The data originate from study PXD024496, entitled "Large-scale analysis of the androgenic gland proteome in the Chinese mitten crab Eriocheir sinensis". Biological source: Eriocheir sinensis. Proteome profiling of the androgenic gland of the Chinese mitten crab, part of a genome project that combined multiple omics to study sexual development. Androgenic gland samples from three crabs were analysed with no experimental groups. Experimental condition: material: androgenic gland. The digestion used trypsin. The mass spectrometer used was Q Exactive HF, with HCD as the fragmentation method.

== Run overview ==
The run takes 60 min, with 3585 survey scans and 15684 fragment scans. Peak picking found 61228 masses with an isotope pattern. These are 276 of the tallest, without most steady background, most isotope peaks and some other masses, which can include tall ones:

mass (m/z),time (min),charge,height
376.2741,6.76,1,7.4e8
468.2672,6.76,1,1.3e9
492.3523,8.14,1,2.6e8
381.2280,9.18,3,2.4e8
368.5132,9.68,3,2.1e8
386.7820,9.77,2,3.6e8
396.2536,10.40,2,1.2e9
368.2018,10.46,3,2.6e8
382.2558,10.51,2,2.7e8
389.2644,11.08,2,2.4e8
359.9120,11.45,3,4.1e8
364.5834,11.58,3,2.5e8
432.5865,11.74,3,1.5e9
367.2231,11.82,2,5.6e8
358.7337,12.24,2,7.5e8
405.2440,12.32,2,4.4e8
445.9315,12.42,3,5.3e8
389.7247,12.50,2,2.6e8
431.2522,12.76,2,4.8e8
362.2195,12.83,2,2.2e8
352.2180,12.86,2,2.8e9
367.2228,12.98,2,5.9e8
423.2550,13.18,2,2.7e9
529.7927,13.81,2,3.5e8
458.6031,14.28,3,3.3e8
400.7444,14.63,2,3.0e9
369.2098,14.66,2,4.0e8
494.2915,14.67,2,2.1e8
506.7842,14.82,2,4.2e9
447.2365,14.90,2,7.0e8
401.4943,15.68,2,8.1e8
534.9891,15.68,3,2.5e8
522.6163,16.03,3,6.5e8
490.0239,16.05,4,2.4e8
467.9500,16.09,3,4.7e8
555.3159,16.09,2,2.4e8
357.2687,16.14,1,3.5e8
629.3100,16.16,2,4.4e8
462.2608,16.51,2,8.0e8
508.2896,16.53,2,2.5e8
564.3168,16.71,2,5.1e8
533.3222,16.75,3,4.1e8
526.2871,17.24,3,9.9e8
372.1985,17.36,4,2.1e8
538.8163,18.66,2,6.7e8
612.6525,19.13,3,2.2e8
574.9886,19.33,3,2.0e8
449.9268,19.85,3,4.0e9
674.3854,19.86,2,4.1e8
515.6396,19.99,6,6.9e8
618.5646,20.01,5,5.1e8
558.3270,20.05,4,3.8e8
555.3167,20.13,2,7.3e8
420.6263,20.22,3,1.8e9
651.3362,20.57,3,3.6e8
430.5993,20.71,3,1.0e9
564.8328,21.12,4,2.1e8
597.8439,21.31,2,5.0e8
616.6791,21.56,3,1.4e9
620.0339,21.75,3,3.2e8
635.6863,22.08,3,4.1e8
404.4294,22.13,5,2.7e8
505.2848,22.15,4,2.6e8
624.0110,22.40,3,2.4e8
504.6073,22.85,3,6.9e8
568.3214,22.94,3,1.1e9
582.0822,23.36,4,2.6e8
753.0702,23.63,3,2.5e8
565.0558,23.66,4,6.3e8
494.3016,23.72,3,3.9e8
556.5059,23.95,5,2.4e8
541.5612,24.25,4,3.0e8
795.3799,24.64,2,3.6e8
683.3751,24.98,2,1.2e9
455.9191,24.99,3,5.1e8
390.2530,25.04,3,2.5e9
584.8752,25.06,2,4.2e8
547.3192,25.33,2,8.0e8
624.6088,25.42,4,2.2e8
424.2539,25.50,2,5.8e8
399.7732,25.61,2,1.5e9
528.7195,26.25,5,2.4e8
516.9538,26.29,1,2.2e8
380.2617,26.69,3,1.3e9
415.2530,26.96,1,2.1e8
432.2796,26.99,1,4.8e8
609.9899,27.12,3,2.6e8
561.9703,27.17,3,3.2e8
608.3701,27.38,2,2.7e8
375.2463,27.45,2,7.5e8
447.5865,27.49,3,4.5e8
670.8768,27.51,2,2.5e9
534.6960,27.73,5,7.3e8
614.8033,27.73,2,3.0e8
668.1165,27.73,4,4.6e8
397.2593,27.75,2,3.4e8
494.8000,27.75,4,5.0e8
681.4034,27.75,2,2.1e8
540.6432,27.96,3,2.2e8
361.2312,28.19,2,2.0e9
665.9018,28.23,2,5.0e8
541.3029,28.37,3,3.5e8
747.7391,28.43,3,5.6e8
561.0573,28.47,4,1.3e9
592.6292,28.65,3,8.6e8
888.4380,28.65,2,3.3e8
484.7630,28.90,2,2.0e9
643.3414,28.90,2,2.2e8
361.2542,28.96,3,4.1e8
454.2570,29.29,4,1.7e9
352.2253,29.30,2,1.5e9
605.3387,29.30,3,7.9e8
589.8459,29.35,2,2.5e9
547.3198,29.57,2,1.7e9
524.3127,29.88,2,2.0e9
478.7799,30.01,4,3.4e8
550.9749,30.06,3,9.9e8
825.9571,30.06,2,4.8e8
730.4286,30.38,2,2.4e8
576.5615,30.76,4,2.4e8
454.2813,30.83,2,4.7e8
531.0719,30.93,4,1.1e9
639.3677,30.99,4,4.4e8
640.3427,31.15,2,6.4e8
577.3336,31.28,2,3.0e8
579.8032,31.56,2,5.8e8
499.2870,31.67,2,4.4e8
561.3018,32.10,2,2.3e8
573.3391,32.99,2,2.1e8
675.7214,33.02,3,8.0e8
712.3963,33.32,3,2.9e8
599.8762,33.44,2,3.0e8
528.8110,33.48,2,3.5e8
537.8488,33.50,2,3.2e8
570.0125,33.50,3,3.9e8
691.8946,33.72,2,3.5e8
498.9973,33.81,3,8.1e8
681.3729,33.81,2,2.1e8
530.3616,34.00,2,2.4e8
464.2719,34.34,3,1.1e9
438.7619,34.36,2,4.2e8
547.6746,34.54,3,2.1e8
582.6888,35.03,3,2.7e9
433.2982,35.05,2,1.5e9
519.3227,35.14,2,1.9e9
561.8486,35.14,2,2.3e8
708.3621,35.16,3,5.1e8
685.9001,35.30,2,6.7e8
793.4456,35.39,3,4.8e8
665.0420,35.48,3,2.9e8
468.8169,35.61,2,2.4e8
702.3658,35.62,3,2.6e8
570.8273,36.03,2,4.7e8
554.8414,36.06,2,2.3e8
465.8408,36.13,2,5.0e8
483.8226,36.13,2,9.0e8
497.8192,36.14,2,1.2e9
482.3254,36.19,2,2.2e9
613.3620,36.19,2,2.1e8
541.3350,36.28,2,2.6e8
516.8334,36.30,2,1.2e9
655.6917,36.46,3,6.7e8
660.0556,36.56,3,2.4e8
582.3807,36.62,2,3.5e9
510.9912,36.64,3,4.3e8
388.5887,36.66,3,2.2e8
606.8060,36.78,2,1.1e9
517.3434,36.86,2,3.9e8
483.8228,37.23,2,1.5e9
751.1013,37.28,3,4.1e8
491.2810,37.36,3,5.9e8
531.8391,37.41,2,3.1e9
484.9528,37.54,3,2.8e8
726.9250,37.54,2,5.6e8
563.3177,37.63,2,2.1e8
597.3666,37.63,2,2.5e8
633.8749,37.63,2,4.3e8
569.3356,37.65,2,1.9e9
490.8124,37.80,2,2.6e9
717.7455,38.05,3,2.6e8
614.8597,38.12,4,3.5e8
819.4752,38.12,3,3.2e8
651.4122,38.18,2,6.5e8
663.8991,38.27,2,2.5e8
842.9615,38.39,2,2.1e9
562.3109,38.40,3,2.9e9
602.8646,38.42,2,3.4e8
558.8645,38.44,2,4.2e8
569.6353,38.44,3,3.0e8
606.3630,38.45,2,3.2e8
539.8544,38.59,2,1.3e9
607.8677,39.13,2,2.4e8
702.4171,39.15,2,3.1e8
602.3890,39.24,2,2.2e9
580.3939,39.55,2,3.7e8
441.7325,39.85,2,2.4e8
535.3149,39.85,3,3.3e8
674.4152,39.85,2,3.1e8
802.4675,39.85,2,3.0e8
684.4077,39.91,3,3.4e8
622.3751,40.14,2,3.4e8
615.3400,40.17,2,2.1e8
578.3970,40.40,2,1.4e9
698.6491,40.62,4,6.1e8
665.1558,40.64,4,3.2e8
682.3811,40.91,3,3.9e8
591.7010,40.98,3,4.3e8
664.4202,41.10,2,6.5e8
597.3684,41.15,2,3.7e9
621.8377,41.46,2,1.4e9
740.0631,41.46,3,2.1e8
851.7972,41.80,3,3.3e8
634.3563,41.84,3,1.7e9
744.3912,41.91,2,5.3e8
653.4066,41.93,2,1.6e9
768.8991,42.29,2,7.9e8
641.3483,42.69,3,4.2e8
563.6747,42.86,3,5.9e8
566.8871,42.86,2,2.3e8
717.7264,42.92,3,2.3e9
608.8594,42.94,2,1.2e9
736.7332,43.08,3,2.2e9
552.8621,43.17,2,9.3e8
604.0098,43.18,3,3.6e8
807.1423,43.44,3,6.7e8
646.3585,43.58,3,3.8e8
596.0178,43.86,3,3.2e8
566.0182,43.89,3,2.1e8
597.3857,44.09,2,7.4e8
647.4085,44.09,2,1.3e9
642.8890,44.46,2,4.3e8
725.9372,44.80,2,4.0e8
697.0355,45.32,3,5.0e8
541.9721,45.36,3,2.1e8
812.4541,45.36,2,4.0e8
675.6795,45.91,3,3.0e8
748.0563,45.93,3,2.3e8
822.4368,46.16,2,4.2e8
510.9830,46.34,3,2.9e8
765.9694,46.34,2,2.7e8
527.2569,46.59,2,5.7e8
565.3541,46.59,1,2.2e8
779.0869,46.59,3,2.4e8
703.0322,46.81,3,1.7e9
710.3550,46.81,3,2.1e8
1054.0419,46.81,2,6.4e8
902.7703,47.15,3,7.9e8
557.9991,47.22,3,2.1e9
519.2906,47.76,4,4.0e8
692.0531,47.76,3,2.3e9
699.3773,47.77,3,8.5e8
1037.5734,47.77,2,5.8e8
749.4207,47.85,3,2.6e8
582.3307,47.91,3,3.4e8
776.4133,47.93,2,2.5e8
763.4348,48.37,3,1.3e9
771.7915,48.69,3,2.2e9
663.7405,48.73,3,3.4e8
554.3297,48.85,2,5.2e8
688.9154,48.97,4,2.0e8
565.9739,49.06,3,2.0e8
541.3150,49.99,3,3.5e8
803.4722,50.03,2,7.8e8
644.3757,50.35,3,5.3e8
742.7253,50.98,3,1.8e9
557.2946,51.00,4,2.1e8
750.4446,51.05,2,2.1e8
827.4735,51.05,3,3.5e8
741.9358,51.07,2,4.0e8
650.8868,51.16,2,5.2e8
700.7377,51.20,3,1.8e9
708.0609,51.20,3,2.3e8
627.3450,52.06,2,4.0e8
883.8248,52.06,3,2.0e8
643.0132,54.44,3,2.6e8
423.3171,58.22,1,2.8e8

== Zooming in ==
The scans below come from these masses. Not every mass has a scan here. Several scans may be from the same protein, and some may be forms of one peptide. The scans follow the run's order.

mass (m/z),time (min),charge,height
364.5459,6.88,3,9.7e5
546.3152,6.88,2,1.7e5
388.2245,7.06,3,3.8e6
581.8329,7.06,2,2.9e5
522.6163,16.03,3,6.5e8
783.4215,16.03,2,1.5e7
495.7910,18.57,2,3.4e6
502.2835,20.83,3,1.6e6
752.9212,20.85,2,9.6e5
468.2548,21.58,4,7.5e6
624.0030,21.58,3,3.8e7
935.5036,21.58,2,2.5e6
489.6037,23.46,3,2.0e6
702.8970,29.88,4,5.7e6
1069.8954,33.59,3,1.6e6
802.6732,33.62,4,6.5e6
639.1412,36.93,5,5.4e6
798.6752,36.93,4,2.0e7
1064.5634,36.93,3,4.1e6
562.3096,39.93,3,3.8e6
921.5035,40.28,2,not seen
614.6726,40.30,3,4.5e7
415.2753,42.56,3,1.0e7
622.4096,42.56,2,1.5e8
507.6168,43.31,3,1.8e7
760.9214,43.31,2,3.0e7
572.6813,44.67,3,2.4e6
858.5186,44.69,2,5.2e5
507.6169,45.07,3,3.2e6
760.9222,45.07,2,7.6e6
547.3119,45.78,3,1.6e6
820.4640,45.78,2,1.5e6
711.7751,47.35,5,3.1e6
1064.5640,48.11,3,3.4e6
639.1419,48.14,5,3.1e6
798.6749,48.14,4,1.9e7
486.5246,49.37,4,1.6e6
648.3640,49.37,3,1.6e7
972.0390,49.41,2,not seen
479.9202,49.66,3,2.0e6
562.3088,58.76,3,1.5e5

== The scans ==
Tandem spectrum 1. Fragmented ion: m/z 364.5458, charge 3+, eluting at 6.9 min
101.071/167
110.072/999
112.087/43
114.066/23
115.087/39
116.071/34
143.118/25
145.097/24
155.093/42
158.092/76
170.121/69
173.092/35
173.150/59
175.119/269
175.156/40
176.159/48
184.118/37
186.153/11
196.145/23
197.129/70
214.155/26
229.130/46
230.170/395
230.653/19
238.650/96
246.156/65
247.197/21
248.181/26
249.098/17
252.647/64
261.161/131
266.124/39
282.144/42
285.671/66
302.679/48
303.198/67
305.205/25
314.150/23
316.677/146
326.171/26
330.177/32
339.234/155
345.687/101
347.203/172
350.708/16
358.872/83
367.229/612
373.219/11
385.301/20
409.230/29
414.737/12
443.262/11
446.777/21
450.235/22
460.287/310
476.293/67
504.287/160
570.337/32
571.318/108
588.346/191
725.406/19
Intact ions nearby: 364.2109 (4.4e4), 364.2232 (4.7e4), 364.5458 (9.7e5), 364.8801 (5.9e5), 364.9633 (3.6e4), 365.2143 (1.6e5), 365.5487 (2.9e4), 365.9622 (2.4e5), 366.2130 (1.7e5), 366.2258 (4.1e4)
Call: (+229.16)-HHQLTAR
Est. probability: 0.99
Close rivals: none close
Fragment assignments:
y1 +R	175.119
y2 +A	246.156
y3 +T	347.203
y4 +L	460.287
y5 +Q	588.346
y6 +H	725.406
b1 +(+229.16)-H	367.229
b1²⁺	184.118
b2 +H	504.287
b2²⁺	252.647
b3²⁺ +Q	316.677
b4²⁺ +L	373.219
y1-NH3	158.092
y2-NH3	229.130
y3-NH3	330.177
y4-NH3	443.262
y5-H2O	570.337
y5-NH3	571.318
y5-H2O²⁺	285.671
b5-H2O²⁺	414.737
a1	339.234
a2	476.293
parent-NH3³⁺	358.872
TA-CO internal	145.097
TA internal	173.092
HQ internal	266.124
Q immonium	101.071
H immonium	110.072
R-NH3 immonium	112.087
cleaved tag	230.170

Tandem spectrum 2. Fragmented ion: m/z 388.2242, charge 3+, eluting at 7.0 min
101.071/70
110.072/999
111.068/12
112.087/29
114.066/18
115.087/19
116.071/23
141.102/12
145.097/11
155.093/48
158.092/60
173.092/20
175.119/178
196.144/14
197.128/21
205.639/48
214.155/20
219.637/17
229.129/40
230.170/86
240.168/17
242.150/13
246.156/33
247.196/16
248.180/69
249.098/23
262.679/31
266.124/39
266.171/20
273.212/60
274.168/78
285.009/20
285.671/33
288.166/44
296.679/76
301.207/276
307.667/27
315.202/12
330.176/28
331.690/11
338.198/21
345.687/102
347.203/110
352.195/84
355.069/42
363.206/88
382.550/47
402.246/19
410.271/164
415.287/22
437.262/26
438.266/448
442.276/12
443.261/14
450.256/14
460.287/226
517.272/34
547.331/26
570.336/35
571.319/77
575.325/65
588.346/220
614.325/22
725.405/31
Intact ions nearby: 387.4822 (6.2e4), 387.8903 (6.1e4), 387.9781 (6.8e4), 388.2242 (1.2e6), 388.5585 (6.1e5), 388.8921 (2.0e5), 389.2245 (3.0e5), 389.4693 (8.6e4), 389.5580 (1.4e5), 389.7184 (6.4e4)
Compared with scan 1, the neutral mass is about 71.04 Da heavier. Recurring here: scan 1's y1, y2, y3, y4, y5 and y6. Shifted by that mass, divided by the ion's charge: scan 1's b1 to 438.266 (b2 here), b1²⁺ to 219.637 (b2²⁺ here), b2 to 575.325 (b3 here), b2²⁺ to 288.166 (b3²⁺ here), b3²⁺ to 352.195 (b4²⁺ here).
Call: (+229.16)-AHHQLTAR
Est. probability: 0.99
Close rivals: none close
Fragment assignments:
y1 +R	175.119
y2 +A	246.156
y3 +T	347.203
y4 +L	460.287
y5 +Q	588.346
y6 +H	725.405
y6²⁺	363.206
b1 +(+229.16)-A	301.207
b2 +H	438.266
b2²⁺	219.637
b3 +H	575.325
b3²⁺	288.166
b4²⁺ +Q	352.195
y1-NH3	158.092
y2-NH3	229.129
y3-NH3	330.176
y4-H2O	442.276
y4-NH3	443.261
y5-H2O	570.336
y5-NH3	571.319
y5-H2O²⁺	285.671
b6-H2O²⁺	450.256
a1	273.212
a2	410.271
a3	547.331
parent-NH3³⁺	382.550
TA-CO internal	145.097
TA internal	173.092
QL-CO internal	214.155
QL internal	242.150
HQ internal	266.124
Q immonium	101.071
H immonium	110.072
R-NH3 immonium	112.087
cleaved tag	230.170

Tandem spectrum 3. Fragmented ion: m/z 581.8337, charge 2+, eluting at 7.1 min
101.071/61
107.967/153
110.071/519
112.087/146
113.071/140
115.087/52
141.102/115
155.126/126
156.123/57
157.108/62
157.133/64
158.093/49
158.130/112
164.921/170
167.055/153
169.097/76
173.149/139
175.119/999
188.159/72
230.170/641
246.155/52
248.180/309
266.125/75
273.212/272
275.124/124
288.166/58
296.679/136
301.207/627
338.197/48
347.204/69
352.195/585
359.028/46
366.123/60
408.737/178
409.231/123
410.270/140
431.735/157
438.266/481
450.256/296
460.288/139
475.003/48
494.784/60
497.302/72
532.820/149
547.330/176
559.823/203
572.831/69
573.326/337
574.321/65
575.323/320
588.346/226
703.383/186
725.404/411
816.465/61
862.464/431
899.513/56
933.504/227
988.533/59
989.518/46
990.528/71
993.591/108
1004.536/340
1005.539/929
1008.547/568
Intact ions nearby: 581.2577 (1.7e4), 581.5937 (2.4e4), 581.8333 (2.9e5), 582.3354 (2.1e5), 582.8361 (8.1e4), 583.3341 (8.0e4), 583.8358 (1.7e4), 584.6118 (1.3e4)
Same neutral mass as scan 2, at another charge and at about the same time. Recurring here: that scan's b3, b4²⁺, y1, y2, y3, y4, y5 and y6.
Call: (+229.16)-AHHQLTAR
Est. probability: 0.99
Close rivals: none close
Fragment assignments:
y1 +R	175.119
y2 +A	246.155
y3 +T	347.204
y4 +L	460.288
y5 +Q	588.346
y6 +H	725.404
y7 +H	862.464
y7²⁺	431.735
b1 +(+229.16)-A	301.207
b2 +H	438.266
b3 +H	575.323
b4 +Q	703.383
b4²⁺	352.195
b5 +L	816.465
b5²⁺	408.737
b7²⁺ +TA	494.784
y1-H2O	157.108
y1-NH3	158.093
b6-H2O²⁺	450.256
a1	273.212
a2	410.270
a3	547.330
parent-H2O²⁺	572.831
parent-NH3²⁺	573.326
HQ internal	266.125
HH internal	275.124
Q immonium	101.071
H immonium	110.071
R-NH3 immonium	112.087
cleaved tag	230.170

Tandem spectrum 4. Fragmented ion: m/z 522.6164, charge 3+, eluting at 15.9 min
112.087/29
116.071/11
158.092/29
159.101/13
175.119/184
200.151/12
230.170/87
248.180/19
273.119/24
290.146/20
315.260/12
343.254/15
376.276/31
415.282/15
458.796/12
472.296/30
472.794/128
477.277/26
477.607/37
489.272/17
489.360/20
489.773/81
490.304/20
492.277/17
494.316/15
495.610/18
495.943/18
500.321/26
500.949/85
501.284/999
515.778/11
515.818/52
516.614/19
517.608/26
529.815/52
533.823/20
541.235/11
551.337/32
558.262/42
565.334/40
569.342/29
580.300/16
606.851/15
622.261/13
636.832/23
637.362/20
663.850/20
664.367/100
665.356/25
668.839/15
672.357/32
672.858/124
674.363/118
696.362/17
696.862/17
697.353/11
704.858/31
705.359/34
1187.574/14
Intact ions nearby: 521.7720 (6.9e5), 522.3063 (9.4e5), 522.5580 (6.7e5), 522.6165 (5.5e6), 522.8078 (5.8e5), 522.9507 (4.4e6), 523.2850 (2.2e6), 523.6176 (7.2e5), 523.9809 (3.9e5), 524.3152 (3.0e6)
Call: (+229.16)-LEK(+229.16)DNAM(+15.99)DR
Est. probability: 0.99
Close rivals: none close
Fragment assignments:
y1 +R	175.119
y2 +D	290.146
y5 +NAM(+15.99)	622.261
b1 +(+229.16)-L	343.254
b2 +E	472.296
b3²⁺ +K(+229.16)	415.282
b4²⁺ +D	472.794
b5²⁺ +N	529.815
b6²⁺ +A	565.334
b8²⁺ +M(+15.99)D	696.362
y1-NH3	158.092
y2-NH3	273.119
y5-CH4SO	558.262
a1	315.260
parent-CH4SO³⁺	501.284
parent-H2O³⁺	516.614
R-NH3 immonium	112.087
cleaved tag	230.170
b8²⁺ isotope	696.862

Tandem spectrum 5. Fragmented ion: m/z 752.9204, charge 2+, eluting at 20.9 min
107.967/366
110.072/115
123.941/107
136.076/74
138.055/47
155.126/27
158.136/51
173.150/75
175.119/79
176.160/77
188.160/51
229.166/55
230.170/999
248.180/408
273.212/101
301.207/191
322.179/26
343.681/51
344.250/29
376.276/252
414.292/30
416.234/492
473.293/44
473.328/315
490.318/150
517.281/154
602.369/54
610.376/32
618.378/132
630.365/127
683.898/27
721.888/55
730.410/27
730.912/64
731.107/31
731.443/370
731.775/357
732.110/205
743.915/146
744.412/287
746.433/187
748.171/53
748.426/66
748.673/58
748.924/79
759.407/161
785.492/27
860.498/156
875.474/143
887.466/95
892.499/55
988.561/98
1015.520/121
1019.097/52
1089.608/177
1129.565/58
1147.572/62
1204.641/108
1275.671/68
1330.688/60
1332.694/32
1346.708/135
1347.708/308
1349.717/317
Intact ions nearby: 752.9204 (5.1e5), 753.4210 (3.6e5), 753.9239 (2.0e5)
Call: (+229.16)-ADTLEQQNK(+229.16)
Est. probability: 0.99
Close rivals: none close
Fragment assignments:
y1 +K(+229.16)	376.276
y2 +N	490.318
y3 +Q	618.378
y4 +Q	746.433
y5 +E	875.474
y6 +L	988.561
y7 +T	1089.608
y8 +D	1204.641
b1 +(+229.16)-A	301.207
b2 +D	416.234
b3 +T	517.281
b4 +L	630.365
b5 +E	759.407
b6 +Q	887.466
b7 +Q	1015.520
b8 +N	1129.565
y2-NH3	473.293
a1	273.212
a4	602.369
parent-H2O²⁺	743.915
parent-NH3²⁺	744.412
cleaved tag	230.170

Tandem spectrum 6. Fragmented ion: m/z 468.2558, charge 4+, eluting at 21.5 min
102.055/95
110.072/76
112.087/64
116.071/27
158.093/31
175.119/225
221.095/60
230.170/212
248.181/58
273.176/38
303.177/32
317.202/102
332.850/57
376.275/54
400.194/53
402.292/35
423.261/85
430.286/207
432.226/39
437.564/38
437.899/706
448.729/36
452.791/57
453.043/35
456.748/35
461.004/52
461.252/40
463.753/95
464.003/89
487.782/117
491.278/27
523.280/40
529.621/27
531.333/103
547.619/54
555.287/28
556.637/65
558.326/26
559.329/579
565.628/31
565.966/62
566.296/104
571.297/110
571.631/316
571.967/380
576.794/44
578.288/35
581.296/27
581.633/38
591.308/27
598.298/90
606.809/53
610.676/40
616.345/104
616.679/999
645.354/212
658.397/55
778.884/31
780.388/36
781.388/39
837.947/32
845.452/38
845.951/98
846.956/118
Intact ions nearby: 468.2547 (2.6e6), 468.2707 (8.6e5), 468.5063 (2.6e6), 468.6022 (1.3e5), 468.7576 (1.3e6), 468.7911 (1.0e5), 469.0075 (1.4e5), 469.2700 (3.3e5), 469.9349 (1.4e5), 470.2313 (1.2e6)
Call: (+229.16)-SLEVSEEK(+229.16)ANQR with a sodium ion in place of a proton (+21.982 Da); the site is not settled
Est. probability: 0.90
Close rivals: none close
Fragment assignments:
y1 +R	175.119
y2 +Q	303.177
y5²⁺ +K(+229.16)AN	423.261
y6²⁺ +E	487.782
y8²⁺ +SE(+21.98)	606.809
y9³⁺ +V	437.899
b1 +(+229.16)-S	317.202
b2 +L	430.286
b3 +E	559.329
b4 +V	658.397
y1-NH3	158.093
y3-NH3	400.194
y8-NH3²⁺	598.298
a2	402.292
a3	531.333
parent-H2O⁴⁺	463.753
parent-NH3⁴⁺	464.003
E immonium	102.055
R-NH3 immonium	112.087
cleaved tag	230.170

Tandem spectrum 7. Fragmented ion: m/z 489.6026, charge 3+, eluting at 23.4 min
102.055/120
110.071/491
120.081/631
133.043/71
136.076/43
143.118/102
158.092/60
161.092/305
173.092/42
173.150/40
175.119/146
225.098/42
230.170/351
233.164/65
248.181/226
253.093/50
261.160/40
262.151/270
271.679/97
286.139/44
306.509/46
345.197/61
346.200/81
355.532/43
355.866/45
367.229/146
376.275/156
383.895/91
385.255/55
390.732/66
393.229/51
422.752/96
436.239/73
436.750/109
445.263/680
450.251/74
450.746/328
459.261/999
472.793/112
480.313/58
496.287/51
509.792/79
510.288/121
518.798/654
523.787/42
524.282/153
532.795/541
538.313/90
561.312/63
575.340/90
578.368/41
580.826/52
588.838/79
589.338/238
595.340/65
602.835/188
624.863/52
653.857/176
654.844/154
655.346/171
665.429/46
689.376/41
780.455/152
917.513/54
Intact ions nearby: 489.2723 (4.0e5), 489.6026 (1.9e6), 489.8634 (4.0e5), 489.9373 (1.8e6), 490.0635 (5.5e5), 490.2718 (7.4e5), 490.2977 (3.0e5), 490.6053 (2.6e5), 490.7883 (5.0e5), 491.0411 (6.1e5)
Call: (+229.16)-DLK(+229.16)EMESR isolated at M+1
Est. probability: 0.45
Close rivals: none close
Fragment assignments:
y1 +R	175.119
y2 +S	262.151
y7²⁺	561.312
b1 +(+229.16)-D	345.197
b4²⁺ +LK(+229.16)E	472.793
b5²⁺ +M	538.313
b6²⁺ +E	602.835
y1-NH3	158.092
E immonium	102.055
cleaved tag	230.170

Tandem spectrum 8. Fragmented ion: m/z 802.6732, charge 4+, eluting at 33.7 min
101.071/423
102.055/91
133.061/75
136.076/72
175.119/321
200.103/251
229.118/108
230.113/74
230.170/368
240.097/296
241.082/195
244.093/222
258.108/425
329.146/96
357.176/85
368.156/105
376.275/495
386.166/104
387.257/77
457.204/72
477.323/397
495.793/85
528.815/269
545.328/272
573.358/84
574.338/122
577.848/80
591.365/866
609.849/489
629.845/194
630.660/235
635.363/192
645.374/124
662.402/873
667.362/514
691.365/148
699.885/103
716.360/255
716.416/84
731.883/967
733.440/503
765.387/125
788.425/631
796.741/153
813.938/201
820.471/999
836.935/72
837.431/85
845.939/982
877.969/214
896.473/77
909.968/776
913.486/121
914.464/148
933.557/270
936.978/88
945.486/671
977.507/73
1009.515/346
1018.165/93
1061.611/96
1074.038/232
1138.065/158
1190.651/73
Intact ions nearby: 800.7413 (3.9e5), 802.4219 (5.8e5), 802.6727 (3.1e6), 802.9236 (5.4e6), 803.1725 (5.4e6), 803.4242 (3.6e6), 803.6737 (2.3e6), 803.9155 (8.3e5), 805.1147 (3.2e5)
Call: (+229.16)-K(+229.16)M(+15.99)QQVEN(+0.98)ELDQAQEQLSAANTK(+229.16)
Est. probability: 0.99
Close rivals: none close
Fragment assignments:
y1 +K(+229.16)	376.275
y2 +T	477.323
y3 +N	591.365
y4 +A	662.402
y5 +A	733.440
y6 +S	820.471
y7 +L	933.557
y8 +Q	1061.611
y9 +E	1190.651
b4²⁺	495.793
b5²⁺ +V	545.328
b6²⁺ +E	609.849
b7²⁺ +N(+0.98)	667.362
b8²⁺ +E	731.883
b9²⁺ +L	788.425
b10²⁺ +D	845.939
b11²⁺ +Q	909.968
b12²⁺ +A	945.486
b13²⁺ +Q	1009.515
b14²⁺ +E	1074.038
b15²⁺ +Q	1138.065
y3-H2O	573.358
y3-NH3	574.338
y4-NH3	645.374
y5-NH3	716.416
b10-H2O²⁺	836.935
b10-NH3²⁺	837.431
b12-NH3²⁺	936.978
QA internal	200.103
VE internal	229.118
SAA internal	230.113
QE-H2O internal	240.097
DQ internal	244.093
QE internal	258.108
AQE internal	329.146
QVE internal	357.176
QEQ-H2O internal	368.156
QEQ internal	386.166
QAQE internal	457.204
Q immonium	101.071
E immonium	102.055
cleaved tag	230.170

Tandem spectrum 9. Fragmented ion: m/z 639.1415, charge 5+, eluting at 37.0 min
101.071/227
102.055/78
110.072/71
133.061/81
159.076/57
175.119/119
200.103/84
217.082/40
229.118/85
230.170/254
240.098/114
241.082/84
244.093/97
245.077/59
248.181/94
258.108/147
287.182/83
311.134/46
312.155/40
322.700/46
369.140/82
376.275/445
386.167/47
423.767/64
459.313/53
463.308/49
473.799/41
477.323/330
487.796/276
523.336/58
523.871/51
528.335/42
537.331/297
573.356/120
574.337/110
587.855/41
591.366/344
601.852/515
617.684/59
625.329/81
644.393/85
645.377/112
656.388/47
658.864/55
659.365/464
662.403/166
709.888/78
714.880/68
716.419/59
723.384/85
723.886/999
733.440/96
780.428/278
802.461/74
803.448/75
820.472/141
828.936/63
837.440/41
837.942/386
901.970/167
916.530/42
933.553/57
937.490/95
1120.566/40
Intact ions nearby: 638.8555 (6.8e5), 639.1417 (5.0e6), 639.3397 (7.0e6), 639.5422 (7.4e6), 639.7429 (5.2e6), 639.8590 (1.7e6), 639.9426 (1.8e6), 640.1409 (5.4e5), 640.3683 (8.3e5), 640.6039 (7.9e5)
Compared with scan 8, the neutral mass is about 15.99 Da lighter. The peaks in common include scan 8's y1, y2, y3, y4, y5, y6 and y7. Shifted by that mass, divided by the ion's charge: scan 8's b4²⁺ to 487.796, b5²⁺ to 537.331, b6²⁺ to 601.852, b7²⁺ to 659.365, b8²⁺ to 723.886.
Call: (+229.16)-K(+229.16)MQQVEN(+0.98)ELDQAQEQLSAANTK(+229.16)
Est. probability: 0.98
Close rivals: none close
Fragment assignments:
y1 +K(+229.16)	376.275
y2 +T	477.323
y3 +N	591.366
y4 +A	662.403
y5 +A	733.440
y6 +S	820.472
y7 +L	933.553
b3²⁺ +(+229.16)-K(+229.16)MQ	423.767
b4²⁺ +Q	487.796
b5²⁺ +V	537.331
b6²⁺ +E	601.852
b7²⁺ +N(+0.98)	659.365
b8²⁺ +E	723.886
b9²⁺ +L	780.428
b10²⁺ +D	837.942
b11²⁺ +Q	901.970
b12²⁺ +A	937.490
y2-H2O	459.313
y3-H2O	573.356
y3-NH3	574.337
y3-H2O²⁺	287.182
y4-H2O	644.393
y4-NH3	645.377
y4-H2O²⁺	322.700
y5-NH3	716.419
y6-H2O	802.461
y6-NH3	803.448
y7-NH3	916.530
b8-H2O²⁺	714.880
b10-H2O²⁺	828.936
SA internal	159.076
QA internal	200.103
EN(+0.98)-CO internal	217.082
VE internal	229.118
QE-H2O internal	240.098
DQ internal	244.093
EN(+0.98) internal	245.077
QE internal	258.108
QEQ internal	386.167
Q immonium	101.071
E immonium	102.055
cleaved tag	230.170

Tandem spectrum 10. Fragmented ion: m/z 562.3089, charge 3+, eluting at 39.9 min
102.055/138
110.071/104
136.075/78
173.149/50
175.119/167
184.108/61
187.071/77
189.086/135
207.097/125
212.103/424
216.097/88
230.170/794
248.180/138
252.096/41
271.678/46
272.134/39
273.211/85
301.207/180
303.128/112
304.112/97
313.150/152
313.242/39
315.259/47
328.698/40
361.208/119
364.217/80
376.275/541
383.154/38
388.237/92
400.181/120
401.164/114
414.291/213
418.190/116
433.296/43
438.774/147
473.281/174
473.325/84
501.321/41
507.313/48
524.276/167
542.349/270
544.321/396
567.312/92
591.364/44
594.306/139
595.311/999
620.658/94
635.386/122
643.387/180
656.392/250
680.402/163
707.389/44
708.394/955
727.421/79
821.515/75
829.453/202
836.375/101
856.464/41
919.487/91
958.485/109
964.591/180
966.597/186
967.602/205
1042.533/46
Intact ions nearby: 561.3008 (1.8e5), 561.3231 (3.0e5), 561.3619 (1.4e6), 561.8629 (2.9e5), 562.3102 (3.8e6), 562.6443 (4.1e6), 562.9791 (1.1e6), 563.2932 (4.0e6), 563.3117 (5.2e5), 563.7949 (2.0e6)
Call: (+229.16)-ALQNAEGEVAALNR
Est. probability: 0.99
Close rivals: none close
Fragment assignments:
y1 +R	175.119
y4 +ALN	473.281
y5 +A	544.321
y6 +V	643.387
y8 +GE	829.453
y9 +E	958.485
b1 +(+229.16)-A	301.207
b2 +L	414.291
b3 +Q	542.349
b4 +N	656.392
b5 +A	727.421
b6 +E	856.464
b8 +GE	1042.533
y2-NH3	272.134
a1	273.211
E immonium	102.055
cleaved tag	230.170

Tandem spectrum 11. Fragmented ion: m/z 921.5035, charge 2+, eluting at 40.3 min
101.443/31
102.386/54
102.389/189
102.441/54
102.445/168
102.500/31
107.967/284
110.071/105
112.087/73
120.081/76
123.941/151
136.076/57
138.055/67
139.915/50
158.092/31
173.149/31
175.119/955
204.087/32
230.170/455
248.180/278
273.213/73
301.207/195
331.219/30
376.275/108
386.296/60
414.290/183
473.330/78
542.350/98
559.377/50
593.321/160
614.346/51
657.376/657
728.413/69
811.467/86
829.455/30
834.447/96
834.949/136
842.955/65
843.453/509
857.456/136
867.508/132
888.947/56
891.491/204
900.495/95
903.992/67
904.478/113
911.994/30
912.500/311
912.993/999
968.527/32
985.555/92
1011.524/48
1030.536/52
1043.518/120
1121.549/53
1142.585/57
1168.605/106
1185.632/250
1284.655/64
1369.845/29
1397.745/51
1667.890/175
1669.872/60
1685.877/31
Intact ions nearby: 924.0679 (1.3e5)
Compared with scan 10, this peptide measures about 157.09 Da heavier. Recurring here: scan 10's b1, b2, b3 and y1.
Call: (+229.16)-ALQN(+0.98)AEGEVAALNRR
Est. probability: 0.99
Close rivals: none close
Fragment assignments:
y1 +R	175.119
y2 +R	331.219
y9	985.555
y11 +AE	1185.632
y11²⁺	593.321
b1 +(+229.16)-A	301.207
b2 +L	414.290
b3 +Q	542.350
b4 +N(+0.98)	657.376
b5 +A	728.413
b6 +E	857.456
b8 +GE	1043.518
b9 +V	1142.585
b11 +AA	1284.655
b12 +L	1397.745
b14 +NR	1667.890
b14²⁺	834.447
y1-NH3	158.092
y9-NH3	968.527
y11-NH3	1168.605
a1	273.213
a2	386.296
a6	829.455
parent-H2O²⁺	912.500
parent-NH3²⁺	912.993
R-NH3 immonium	112.087
cleaved tag	230.170
b14²⁺ isotope	834.949

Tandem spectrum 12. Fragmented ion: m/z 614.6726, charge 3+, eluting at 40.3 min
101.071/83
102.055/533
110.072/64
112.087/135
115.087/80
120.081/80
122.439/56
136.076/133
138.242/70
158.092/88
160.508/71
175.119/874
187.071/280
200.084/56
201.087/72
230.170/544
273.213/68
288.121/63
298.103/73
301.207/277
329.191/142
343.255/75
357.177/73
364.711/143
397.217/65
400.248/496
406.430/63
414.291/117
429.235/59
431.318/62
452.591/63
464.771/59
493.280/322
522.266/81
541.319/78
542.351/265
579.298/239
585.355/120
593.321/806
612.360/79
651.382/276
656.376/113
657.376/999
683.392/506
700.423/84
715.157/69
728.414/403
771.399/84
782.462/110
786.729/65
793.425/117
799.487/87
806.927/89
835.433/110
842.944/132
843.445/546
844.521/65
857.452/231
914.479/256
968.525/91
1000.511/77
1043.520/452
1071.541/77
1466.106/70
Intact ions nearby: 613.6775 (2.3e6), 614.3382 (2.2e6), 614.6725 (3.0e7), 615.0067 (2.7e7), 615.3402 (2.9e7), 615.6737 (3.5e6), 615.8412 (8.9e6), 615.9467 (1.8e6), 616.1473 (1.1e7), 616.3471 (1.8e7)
Same neutral mass as scan 11, in a different charge state and at about the same time. The peaks in common include scan 11's b2, b3, b4, b5, b6, b8, y1 and y11²⁺.
Call: (+229.16)-ALQN(+0.98)AEGEVAALNRR
Est. probability: 0.99
Close rivals: none close
Fragment assignments:
y1 +R	175.119
y6	700.423
y7 +V	799.487
y7²⁺	400.248
y8²⁺ +E	464.771
y9²⁺ +G	493.280
y11²⁺ +AE	593.321
y14²⁺ +LQN(+0.98)	771.399
b1 +(+229.16)-A	301.207
b2 +L	414.291
b3 +Q	542.351
b4 +N(+0.98)	657.376
b5 +A	728.414
b6 +E	857.452
b7 +G	914.479
b8 +E	1043.520
y1-NH3	158.092
y4-NH3	541.319
y5-NH3	612.360
y6-NH3	683.392
y7-NH3	782.462
y9-NH3	968.525
a1	273.213
N(+0.98)A internal	187.071
AE internal	201.087
LQN(+0.98) internal	357.177
Q immonium	101.071
E immonium	102.055
R-NH3 immonium	112.087
cleaved tag	230.170

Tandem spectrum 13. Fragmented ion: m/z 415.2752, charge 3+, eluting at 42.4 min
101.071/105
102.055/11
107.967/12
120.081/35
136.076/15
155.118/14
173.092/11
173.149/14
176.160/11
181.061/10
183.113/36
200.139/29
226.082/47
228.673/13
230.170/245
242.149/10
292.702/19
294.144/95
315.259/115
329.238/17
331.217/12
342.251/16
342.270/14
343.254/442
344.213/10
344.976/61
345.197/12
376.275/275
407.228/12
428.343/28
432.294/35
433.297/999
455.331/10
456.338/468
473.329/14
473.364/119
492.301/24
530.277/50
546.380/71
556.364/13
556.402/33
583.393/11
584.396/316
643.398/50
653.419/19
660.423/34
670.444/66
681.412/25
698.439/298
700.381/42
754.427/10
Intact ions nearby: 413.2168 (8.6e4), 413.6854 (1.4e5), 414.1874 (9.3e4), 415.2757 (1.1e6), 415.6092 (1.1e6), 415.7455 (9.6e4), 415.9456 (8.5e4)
Call: (+229.16)-ILQNLGK(+229.16)
Est. probability: 0.99
Close rivals: none close
Fragment assignments:
y1 +K(+229.16)	376.275
y2 +G	433.297
y3 +L	546.380
y4 +N	660.423
b1 +(+229.16)-I	343.254
b2 +L	456.338
b3 +Q	584.396
b4 +N	698.439
y4-NH3	643.398
b4-NH3	681.412
a1	315.259
a2	428.343
a3	556.402
a4	670.444
LQ internal	242.149
Q immonium	101.071
cleaved tag	230.170

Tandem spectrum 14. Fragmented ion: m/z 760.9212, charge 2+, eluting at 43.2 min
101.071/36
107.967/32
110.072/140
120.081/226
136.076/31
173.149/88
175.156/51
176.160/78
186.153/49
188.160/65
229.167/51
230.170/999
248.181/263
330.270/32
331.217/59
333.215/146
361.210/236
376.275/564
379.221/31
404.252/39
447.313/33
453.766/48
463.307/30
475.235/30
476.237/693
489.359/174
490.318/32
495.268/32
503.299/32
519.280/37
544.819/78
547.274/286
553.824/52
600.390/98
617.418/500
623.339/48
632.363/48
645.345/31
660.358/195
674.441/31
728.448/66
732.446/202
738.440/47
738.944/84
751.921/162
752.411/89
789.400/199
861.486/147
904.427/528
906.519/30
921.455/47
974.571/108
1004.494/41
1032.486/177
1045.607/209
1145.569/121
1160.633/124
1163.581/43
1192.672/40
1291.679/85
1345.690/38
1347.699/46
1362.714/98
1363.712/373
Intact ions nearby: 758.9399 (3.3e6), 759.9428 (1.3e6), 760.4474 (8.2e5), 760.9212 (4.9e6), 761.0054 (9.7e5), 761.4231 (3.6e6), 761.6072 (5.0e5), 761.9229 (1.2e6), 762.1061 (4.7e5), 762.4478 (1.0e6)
Call: (+229.16)-MDALEN(+0.98)QLK(+229.16)
Est. probability: 0.99
Close rivals: none close
Fragment assignments:
y1 +K(+229.16)	376.275
y2 +L	489.359
y3 +Q	617.418
y4 +N(+0.98)	732.446
y5 +E	861.486
y6 +L	974.571
y7 +A	1045.607
y8 +D	1160.633
b1 +(+229.16)-M	361.210
b2 +D	476.237
b3 +A	547.274
b4 +L	660.358
b5 +E	789.400
b6 +N(+0.98)	904.427
b7 +Q	1032.486
b8 +L	1145.569
y3-NH3	600.390
a1	333.215
a3	519.280
a4	632.363
a7	1004.494
parent-H2O²⁺	751.921
parent-NH3²⁺	752.411
Q immonium	101.071
cleaved tag	230.170

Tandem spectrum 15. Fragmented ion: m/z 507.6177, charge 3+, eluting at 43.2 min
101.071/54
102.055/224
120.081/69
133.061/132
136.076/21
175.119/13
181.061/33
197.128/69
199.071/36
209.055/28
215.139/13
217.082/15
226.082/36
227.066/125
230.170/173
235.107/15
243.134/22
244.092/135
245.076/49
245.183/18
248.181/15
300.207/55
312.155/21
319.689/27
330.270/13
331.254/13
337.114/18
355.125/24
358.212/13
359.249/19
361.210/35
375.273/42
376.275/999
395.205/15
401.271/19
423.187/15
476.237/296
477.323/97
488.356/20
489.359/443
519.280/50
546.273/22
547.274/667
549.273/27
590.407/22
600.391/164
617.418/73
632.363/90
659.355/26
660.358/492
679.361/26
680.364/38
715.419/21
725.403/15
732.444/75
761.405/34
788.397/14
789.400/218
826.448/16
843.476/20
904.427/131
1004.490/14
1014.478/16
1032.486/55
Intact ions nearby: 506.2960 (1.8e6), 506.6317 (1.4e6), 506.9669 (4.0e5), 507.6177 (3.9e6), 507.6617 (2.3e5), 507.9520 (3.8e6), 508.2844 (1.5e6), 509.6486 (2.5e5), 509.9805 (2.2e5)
The same neutral mass as scan 14, in a different charge state and at about the same time. The peaks in common include scan 14's b4, b5, b6, b7, y1, y2, y3 and y4.
Call: (+229.16)-MDALEN(+0.98)QLK(+229.16)
Est. probability: 0.99
Close rivals: none close
Fragment assignments:
y1 +K(+229.16)	376.275
y2 +L	489.359
y2²⁺	245.183
y3 +Q	617.418
y4 +N(+0.98)	732.444
b1 +(+229.16)-M	361.210
b2 +D	476.237
b3 +A	547.274
b4 +L	660.358
b5 +E	789.400
b6 +N(+0.98)	904.427
b7 +Q	1032.486
y1-NH3	359.249
y3-NH3	600.391
y4-NH3	715.419
y4-NH3²⁺	358.212
y5-H2O	843.476
b7-H2O	1014.478
a3	519.280
a4	632.363
a5	761.405
a7	1004.490
LE-CO internal	215.139
EN(+0.98)-CO internal	217.082
EN(+0.98)-H2O internal	227.066
LE internal	243.134
N(+0.98)Q internal	244.092
EN(+0.98) internal	245.076
Q immonium	101.071
E immonium	102.055
cleaved tag	230.170

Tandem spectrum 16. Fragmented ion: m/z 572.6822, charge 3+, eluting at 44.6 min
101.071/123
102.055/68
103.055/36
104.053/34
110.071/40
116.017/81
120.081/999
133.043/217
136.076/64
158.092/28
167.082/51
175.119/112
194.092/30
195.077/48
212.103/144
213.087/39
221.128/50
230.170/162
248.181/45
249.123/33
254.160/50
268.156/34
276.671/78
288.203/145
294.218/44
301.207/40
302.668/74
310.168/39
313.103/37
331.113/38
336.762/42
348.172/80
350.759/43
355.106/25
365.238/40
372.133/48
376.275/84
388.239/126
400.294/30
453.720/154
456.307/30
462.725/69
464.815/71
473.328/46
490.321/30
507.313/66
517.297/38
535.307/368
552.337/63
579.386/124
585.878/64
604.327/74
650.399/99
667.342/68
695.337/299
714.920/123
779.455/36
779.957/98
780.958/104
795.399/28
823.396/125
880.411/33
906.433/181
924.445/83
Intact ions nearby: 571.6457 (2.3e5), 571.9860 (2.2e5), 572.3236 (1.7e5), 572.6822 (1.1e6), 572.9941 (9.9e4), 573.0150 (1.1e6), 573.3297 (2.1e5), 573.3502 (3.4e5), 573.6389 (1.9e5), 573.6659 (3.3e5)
Call: (+229.16)-K(+229.16)IVELEEELR
Est. probability: 0.90
Close rivals: none close
Fragment assignments:
y1 +R	175.119
y2 +L	288.203
b1²⁺ +(+229.16)-K(+229.16)	294.218
b2²⁺ +I	350.759
b3²⁺ +V	400.294
b4²⁺ +E	464.815
b6²⁺ +LE	585.878
b7²⁺ +E	650.399
b8²⁺ +E	714.920
y1-NH3	158.092
E immonium	102.055
cleaved tag	230.170

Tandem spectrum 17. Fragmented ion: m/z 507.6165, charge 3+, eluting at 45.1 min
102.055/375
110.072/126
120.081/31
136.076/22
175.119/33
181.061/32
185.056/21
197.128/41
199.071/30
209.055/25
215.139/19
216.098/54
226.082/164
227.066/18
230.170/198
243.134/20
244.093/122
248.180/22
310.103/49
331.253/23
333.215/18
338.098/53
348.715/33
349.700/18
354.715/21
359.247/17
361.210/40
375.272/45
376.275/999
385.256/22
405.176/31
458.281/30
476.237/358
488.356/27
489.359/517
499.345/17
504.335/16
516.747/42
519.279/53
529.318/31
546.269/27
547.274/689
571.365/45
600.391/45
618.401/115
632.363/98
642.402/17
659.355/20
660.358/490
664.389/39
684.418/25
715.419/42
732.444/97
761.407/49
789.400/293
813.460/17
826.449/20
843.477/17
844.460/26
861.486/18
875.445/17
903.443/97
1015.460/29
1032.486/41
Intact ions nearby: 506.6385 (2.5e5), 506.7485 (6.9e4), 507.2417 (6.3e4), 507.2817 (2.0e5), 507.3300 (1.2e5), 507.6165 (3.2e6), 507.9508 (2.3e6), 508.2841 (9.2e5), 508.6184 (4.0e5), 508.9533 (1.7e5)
Same neutral mass as scan 14, at another charge, but 2 min later. A modification may sit on another residue here, which would move the fragments between the two sites. Shared peaks include that scan's b3, b4, b5, b7, y1, y2, y4 and y5.
Call: (+229.16)-MDALENQ(+0.98)LK(+229.16)
Est. probability: 0.99
Close rivals: none close
Fragment assignments:
y1 +K(+229.16)	376.275
y2 +L	489.359
y3 +Q(+0.98)	618.401
y4 +N	732.444
y5 +E	861.486
b1 +(+229.16)-M	361.210
b2 +D	476.237
b3 +A	547.274
b4 +L	660.358
b5 +E	789.400
b6 +N	903.443
b7 +Q(+0.98)	1032.486
y1-NH3	359.247
y3-H2O	600.391
y4-NH3	715.419
y5-H2O	843.477
y5-NH3	844.460
b7-NH3	1015.460
a1	333.215
a3	519.279
a4	632.363
a5	761.407
a6	875.445
LE-CO internal	215.139
EN-CO internal	216.098
EN-H2O internal	226.082
LE internal	243.134
EN internal	244.093
E immonium	102.055
cleaved tag	230.170

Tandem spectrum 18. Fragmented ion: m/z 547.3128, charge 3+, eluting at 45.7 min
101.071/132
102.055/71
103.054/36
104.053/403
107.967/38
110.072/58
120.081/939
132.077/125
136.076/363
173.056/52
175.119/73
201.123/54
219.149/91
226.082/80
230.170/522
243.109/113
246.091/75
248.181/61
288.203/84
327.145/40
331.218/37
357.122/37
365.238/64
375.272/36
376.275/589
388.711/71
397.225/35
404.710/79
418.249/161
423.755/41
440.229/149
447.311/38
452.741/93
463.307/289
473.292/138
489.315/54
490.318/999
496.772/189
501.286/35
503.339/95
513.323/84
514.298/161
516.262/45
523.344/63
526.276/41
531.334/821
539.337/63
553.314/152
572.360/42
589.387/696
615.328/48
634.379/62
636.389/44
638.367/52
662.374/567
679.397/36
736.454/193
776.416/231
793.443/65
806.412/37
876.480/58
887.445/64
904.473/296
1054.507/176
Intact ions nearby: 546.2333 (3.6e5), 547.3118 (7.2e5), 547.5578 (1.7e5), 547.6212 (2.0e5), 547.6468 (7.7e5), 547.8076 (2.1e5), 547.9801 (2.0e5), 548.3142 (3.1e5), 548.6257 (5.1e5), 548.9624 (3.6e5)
Call: (+229.16)-TSLMNQFVNK(+229.16)
Est. probability: 0.99
Close rivals: none close
Fragment assignments:
y1 +K(+229.16)	376.275
y2 +N	490.318
y3 +V	589.387
y4 +F	736.454
b1 +(+229.16)-T	331.218
b2 +S	418.249
b3 +L	531.334
b4 +M	662.374
b5 +N	776.416
b6 +Q	904.473
y2-NH3	473.292
y3-NH3	572.360
b3-H2O	513.323
b6-NH3	887.445
a3	503.339
a4	634.379
a6	876.480
SL internal	201.123
NQ internal	243.109
MN internal	246.091
Q immonium	101.071
M immonium	104.053
F immonium	120.081
cleaved tag	230.170

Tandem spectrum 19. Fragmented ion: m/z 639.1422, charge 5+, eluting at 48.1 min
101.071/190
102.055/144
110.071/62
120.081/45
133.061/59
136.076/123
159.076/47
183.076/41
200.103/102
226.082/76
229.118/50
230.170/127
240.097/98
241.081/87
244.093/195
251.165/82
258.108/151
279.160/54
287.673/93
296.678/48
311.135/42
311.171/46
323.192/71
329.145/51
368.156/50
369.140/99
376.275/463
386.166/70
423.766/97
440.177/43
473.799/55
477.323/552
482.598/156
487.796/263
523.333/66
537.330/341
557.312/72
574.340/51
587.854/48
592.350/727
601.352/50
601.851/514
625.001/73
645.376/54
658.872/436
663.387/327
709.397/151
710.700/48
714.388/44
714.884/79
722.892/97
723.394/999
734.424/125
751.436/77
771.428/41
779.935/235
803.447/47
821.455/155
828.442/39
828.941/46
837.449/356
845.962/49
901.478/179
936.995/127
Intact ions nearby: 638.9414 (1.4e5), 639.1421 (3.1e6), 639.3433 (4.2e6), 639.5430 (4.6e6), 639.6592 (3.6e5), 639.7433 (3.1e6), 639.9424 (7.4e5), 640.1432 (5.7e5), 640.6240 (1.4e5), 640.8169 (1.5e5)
Same precursor as scan 9, but 11 min later. A modification may sit on another residue here, which would move the fragments between the two sites. Recurring here: that scan's b3²⁺, b4²⁺, b5²⁺, b6²⁺, y1 and y2.
Call: (+229.16)-K(+229.16)MQQVENELDQAQEQLSAAN(+0.98)TK(+229.16)
Est. probability: 0.99
Close rivals: none close
Fragment assignments:
y1 +K(+229.16)	376.275
y2 +T	477.323
y3 +N(+0.98)	592.350
y3²⁺	296.678
y4 +A	663.387
y5 +A	734.424
y6 +S	821.455
b3²⁺ +(+229.16)-K(+229.16)MQ	423.766
b4²⁺ +Q	487.796
b5²⁺ +V	537.330
b6²⁺ +E	601.851
b7²⁺ +N	658.872
b8²⁺ +E	723.394
b9²⁺ +L	779.935
b10²⁺ +D	837.449
b11²⁺ +Q	901.478
b12²⁺ +A	936.995
y3-H2O	574.340
y3-H2O²⁺	287.673
y4-H2O	645.376
y4-H2O²⁺	323.192
y6-H2O	803.447
b8-H2O²⁺	714.388
b8-NH3²⁺	714.884
b9-NH3²⁺	771.428
b10-H2O²⁺	828.442
b10-NH3²⁺	828.941
SA internal	159.076
QA internal	200.103
EN-H2O internal	226.082
VE internal	229.118
QE-H2O internal	240.097
EN internal	244.093
QE internal	258.108
AQE-H2O internal	311.135
AQE internal	329.145
QEQ-H2O internal	368.156
QEQ internal	386.166
Q immonium	101.071
E immonium	102.055
cleaved tag	230.170

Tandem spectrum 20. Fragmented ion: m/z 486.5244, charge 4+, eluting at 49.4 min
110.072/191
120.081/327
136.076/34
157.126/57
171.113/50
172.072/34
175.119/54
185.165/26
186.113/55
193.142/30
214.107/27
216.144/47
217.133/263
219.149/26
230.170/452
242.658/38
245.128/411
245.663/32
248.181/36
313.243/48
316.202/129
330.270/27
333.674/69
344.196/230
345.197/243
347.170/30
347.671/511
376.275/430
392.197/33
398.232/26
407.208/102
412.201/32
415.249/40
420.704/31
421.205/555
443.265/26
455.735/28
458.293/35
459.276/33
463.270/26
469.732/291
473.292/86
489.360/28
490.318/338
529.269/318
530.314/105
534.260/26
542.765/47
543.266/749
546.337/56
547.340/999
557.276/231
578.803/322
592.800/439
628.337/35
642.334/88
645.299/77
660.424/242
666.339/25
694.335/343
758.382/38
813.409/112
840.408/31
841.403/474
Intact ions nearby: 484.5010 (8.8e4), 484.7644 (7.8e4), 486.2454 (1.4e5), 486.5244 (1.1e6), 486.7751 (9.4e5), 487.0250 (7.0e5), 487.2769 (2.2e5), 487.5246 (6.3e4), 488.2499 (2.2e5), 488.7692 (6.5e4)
Call: (+229.16)-DPDHFPFVVLGNK(+229.16)
Est. probability: 0.99
Close rivals: none close
Fragment assignments:
y1 +K(+229.16)	376.275
y2 +N	490.318
y2²⁺	245.663
y3 +G	547.340
y4 +L	660.424
b1 +(+229.16)-D	345.197
b3 +PD	557.276
b4 +H	694.335
b4²⁺	347.671
b5 +F	841.403
b5²⁺	421.205
b6²⁺ +P	469.732
b7²⁺ +F	543.266
b8²⁺ +V	592.800
b9²⁺ +V	642.334
y2-NH3	473.292
y3-NH3	530.314
b5-H2O²⁺	412.201
b7-H2O²⁺	534.260
a4	666.339
a5	813.409
LG internal	171.113
GN internal	172.072
FP-CO internal	217.133
FP internal	245.128
PFV internal	344.196
FPF internal	392.197
PFVV internal	443.265
H immonium	110.072
F immonium	120.081
cleaved tag	230.170

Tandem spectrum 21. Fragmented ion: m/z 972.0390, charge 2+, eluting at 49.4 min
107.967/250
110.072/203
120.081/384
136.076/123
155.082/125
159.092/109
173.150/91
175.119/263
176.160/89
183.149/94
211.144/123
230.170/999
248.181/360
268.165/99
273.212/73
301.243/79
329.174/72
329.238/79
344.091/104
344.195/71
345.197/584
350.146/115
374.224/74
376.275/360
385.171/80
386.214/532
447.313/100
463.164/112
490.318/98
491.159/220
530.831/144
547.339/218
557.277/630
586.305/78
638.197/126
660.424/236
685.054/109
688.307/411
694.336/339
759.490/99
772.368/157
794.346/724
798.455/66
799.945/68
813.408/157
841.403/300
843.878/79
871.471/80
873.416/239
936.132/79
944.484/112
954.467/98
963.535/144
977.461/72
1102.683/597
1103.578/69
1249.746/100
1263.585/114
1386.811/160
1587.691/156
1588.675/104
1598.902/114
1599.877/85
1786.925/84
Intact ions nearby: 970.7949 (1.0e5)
The same neutral mass as scan 20, in a different charge state and at about the same time. Shared peaks include scan 20's b1, b3, b4, b5, y1, y2, y3 and y4.
Call: (+229.16)-DPDHFPFVVLGNK(+229.16)
Est. probability: 0.99
Close rivals: none close
Fragment assignments:
y1 +K(+229.16)	376.275
y2 +N	490.318
y3 +G	547.339
y4 +L	660.424
y5 +V	759.490
y8 +PFV	1102.683
y9 +F	1249.746
y10 +H	1386.811
y12 +PD	1598.902
y12²⁺	799.945
b1 +(+229.16)-D	345.197
b3 +PD	557.277
b4 +H	694.336
b5 +F	841.403
a5	813.408
parent-NH3²⁺	963.535
PFV internal	344.195
PDH internal	350.146
H immonium	110.072
F immonium	120.081
cleaved tag	230.170

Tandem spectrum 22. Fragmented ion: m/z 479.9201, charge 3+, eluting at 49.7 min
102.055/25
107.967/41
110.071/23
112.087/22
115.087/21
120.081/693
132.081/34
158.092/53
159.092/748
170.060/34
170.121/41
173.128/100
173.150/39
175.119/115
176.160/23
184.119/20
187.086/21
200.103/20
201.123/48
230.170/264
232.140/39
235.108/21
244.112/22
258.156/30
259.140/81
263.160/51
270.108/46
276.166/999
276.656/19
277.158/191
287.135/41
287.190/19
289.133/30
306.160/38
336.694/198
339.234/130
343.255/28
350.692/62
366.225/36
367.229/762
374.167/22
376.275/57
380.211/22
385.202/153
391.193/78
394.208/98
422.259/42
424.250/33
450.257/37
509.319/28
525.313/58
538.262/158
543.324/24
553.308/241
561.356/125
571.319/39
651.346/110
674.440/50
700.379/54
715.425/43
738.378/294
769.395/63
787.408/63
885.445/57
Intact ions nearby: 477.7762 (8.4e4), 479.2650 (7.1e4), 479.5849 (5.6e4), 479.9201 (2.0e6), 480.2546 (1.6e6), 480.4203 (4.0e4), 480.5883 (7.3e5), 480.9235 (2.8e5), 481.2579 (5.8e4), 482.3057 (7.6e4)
Call: (+229.16)-HWFSLFN(+0.98)TR
Est. probability: 0.99
Close rivals: none close
Fragment assignments:
y1 +R	175.119
y2 +T	276.166
y3 +N(+0.98)	391.193
y4 +F	538.262
y5 +L	651.346
y6 +S	738.378
y7 +F	885.445
b1 +(+229.16)-H	367.229
b1²⁺	184.119
b2 +W	553.308
b2²⁺	277.158
b3 +F	700.379
b3²⁺	350.692
b4 +S	787.408
b4²⁺	394.208
y1-NH3	158.092
y2-H2O	258.156
y2-NH3	259.140
y3-NH3	374.167
b4-H2O	769.395
b4-H2O²⁺	385.202
a1	339.234
a2	525.313
SL-CO internal	173.128
SL internal	201.123
FS internal	235.108
H immonium	110.071
R-NH3 immonium	112.087
F immonium	120.081
W immonium	159.092
cleaved tag	230.170

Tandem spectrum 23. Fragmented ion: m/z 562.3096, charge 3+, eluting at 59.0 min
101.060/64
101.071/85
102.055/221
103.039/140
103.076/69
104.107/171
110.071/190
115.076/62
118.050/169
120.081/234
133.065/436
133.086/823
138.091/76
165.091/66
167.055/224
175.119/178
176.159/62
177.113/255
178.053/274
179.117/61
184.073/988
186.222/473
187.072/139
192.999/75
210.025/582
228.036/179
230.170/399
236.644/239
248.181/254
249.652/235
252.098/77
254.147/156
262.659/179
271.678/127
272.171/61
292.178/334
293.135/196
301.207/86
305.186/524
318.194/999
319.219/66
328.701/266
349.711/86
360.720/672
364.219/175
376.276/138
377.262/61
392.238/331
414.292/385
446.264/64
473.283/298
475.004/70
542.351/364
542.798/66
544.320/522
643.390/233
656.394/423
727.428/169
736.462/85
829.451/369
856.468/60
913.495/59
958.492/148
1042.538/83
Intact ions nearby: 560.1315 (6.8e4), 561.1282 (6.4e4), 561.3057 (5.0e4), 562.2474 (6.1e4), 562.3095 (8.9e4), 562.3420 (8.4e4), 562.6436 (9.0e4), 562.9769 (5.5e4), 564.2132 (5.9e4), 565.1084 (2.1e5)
Same precursor as scan 10, but 19 min later. Recurring here: that scan's b6, b8, y1, y4, y5, y6, y8 and y9.
Call: (+229.16)-ALQNAEGEVAALNR
Est. probability: 0.99
Close rivals: none close
Fragment assignments:
y1 +R	175.119
y4 +ALN	473.283
y5 +A	544.320
y6 +V	643.390
y8 +GE	829.451
y9 +E	958.492
b1 +(+229.16)-A	301.207
b2 +L	414.292
b3 +Q	542.351
b4 +N	656.394
b5 +A	727.428
b6 +E	856.468
b7 +G	913.495
b8 +E	1042.538
Q immonium	101.071
E immonium	102.055
cleaved tag	230.170

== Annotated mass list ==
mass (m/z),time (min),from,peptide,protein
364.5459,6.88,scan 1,(+229.16)-HHQLTAR,Hemocyanin subunit 1 (A0A8K1X2Y2)
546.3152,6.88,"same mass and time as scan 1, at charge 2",(+229.16)-HHQLTAR,Hemocyanin subunit 1 (A0A8K1X2Y2)
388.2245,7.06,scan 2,(+229.16)-AHHQLTAR,Hemocyanin subunit 1 (A0A8K1X2Y2)
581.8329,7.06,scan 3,(+229.16)-AHHQLTAR,Hemocyanin subunit 1 (A0A8K1X2Y2)
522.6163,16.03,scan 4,(+229.16)-LEK(+229.16)DNAM(+15.99)DR,Tropomyosin (A4URH3)
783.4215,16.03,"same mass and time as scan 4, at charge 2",(+229.16)-LEK(+229.16)DNAM(+15.99)DR,Tropomyosin (A4URH3)
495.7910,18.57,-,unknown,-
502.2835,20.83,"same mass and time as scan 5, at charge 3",(+229.16)-ADTLEQQNK(+229.16),Tropomyosin (A4URH3)
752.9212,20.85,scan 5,(+229.16)-ADTLEQQNK(+229.16),Tropomyosin (A4URH3)
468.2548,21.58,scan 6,(+229.16)-SLEVSEEK(+229.16)ANQR with a sodium ion in place of a proton (+21.982 Da) (unlocalised),Tropomyosin (A4URH3)
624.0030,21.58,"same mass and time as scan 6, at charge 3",(+229.16)-SLEVSEEK(+229.16)ANQR with a sodium ion in place of a proton (+21.982 Da) (unlocalised),Tropomyosin (A4URH3)
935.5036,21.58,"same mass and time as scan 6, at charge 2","(+229.16)-SLEVSEEK(+229.16)ANQR and a sodium ion in place of a proton (+21.982 Da), position not fixed by the fragments",Tropomyosin (A4URH3)
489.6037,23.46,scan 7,(+229.16)-DLK(+229.16)EMESR isolated at M+1 (only a guess),"Hemocyanin subunit 1 (A0A8K1X2Y2), if the peptide is right"
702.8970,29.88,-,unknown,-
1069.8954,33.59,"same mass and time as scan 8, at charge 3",(+229.16)-K(+229.16)M(+15.99)QQVEN(+0.98)ELDQAQEQLSAANTK(+229.16),Tropomyosin (A4URH3)
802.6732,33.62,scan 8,(+229.16)-K(+229.16)M(+15.99)QQVEN(+0.98)ELDQAQEQLSAANTK(+229.16),Tropomyosin (A4URH3)
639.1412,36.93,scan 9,(+229.16)-K(+229.16)MQQVEN(+0.98)ELDQAQEQLSAANTK(+229.16),Tropomyosin (A4URH3)
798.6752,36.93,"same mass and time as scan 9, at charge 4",(+229.16)-K(+229.16)MQQVEN(+0.98)ELDQAQEQLSAANTK(+229.16),Tropomyosin (A4URH3)
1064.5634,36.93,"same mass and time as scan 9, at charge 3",(+229.16)-K(+229.16)MQQVEN(+0.98)ELDQAQEQLSAANTK(+229.16),Tropomyosin (A4URH3)
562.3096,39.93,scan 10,(+229.16)-ALQNAEGEVAALNR,Tropomyosin (A4URH3)
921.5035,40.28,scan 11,(+229.16)-ALQN(+0.98)AEGEVAALNRR,Tropomyosin (A4URH3)
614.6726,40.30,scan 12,(+229.16)-ALQN(+0.98)AEGEVAALNRR,Tropomyosin (A4URH3)
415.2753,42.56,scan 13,(+229.16)-ILQNLGK(+229.16),Xrn2
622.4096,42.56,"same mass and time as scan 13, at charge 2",(+229.16)-ILQNLGK(+229.16),Xrn2
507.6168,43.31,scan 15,(+229.16)-MDALEN(+0.98)QLK(+229.16),Tropomyosin (A4URH3)
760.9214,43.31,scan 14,(+229.16)-MDALEN(+0.98)QLK(+229.16),Tropomyosin (A4URH3)
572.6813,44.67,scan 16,(+229.16)-K(+229.16)IVELEEELR,Tropomyosin (A4URH3)
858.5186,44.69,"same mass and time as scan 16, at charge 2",(+229.16)-K(+229.16)IVELEEELR,Tropomyosin (A4URH3)
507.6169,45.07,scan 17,(+229.16)-MDALENQ(+0.98)LK(+229.16),Tropomyosin (A4URH3)
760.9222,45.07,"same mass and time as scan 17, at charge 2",(+229.16)-MDALENQ(+0.98)LK(+229.16),Tropomyosin (A4URH3)
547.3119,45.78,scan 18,(+229.16)-TSLMNQFVNK(+229.16),Rab7 (A0A4Y6HT99)
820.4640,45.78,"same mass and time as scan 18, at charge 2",(+229.16)-TSLMNQFVNK(+229.16),Rab7 (A0A4Y6HT99)
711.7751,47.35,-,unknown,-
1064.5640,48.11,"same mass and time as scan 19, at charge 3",(+229.16)-K(+229.16)MQQVENELDQAQEQLSAAN(+0.98)TK(+229.16),Tropomyosin (A4URH3)
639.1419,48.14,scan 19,(+229.16)-K(+229.16)MQQVENELDQAQEQLSAAN(+0.98)TK(+229.16),Tropomyosin (A4URH3)
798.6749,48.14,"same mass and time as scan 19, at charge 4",(+229.16)-K(+229.16)MQQVENELDQAQEQLSAAN(+0.98)TK(+229.16),Tropomyosin (A4URH3)
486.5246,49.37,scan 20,(+229.16)-DPDHFPFVVLGNK(+229.16),Rab7 (A0A4Y6HT99)
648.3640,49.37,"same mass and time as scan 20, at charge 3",(+229.16)-DPDHFPFVVLGNK(+229.16),Rab7 (A0A4Y6HT99)
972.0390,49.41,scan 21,(+229.16)-DPDHFPFVVLGNK(+229.16),Rab7 (A0A4Y6HT99)
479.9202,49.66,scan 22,(+229.16)-HWFSLFN(+0.98)TR,Hemocyanin subunit 1 (A0A8K1X2Y2)
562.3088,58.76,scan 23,(+229.16)-ALQNAEGEVAALNR,Tropomyosin (A4URH3)

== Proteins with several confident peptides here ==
- Scans 1, 2, 3 and 22: 3 peptides of Hemocyanin subunit 1 (A0A8K1X2Y2, Eriocheir sinensis). These scans cover residues 71-79 and 221-228 of its 649 residues. Scan 7 may belong here too.
- Scans 4, 5, 6, 8, 9, 10, 11, 12, 14, 15, 16, 17, 19 and 23: 8 peptides of Tropomyosin (A4URH3, Eriocheir sinensis). These scans cover residues 13-30, 49-70, 77-91, 141-149, 189-198 and 206-217 of its 284 residues.
- Scans 18, 20 and 21: 2 peptides of Rab7 (A0A4Y6HT99, Eriocheir sinensis). These scans cover residues 22-31 and 114-126 of its 205 residues.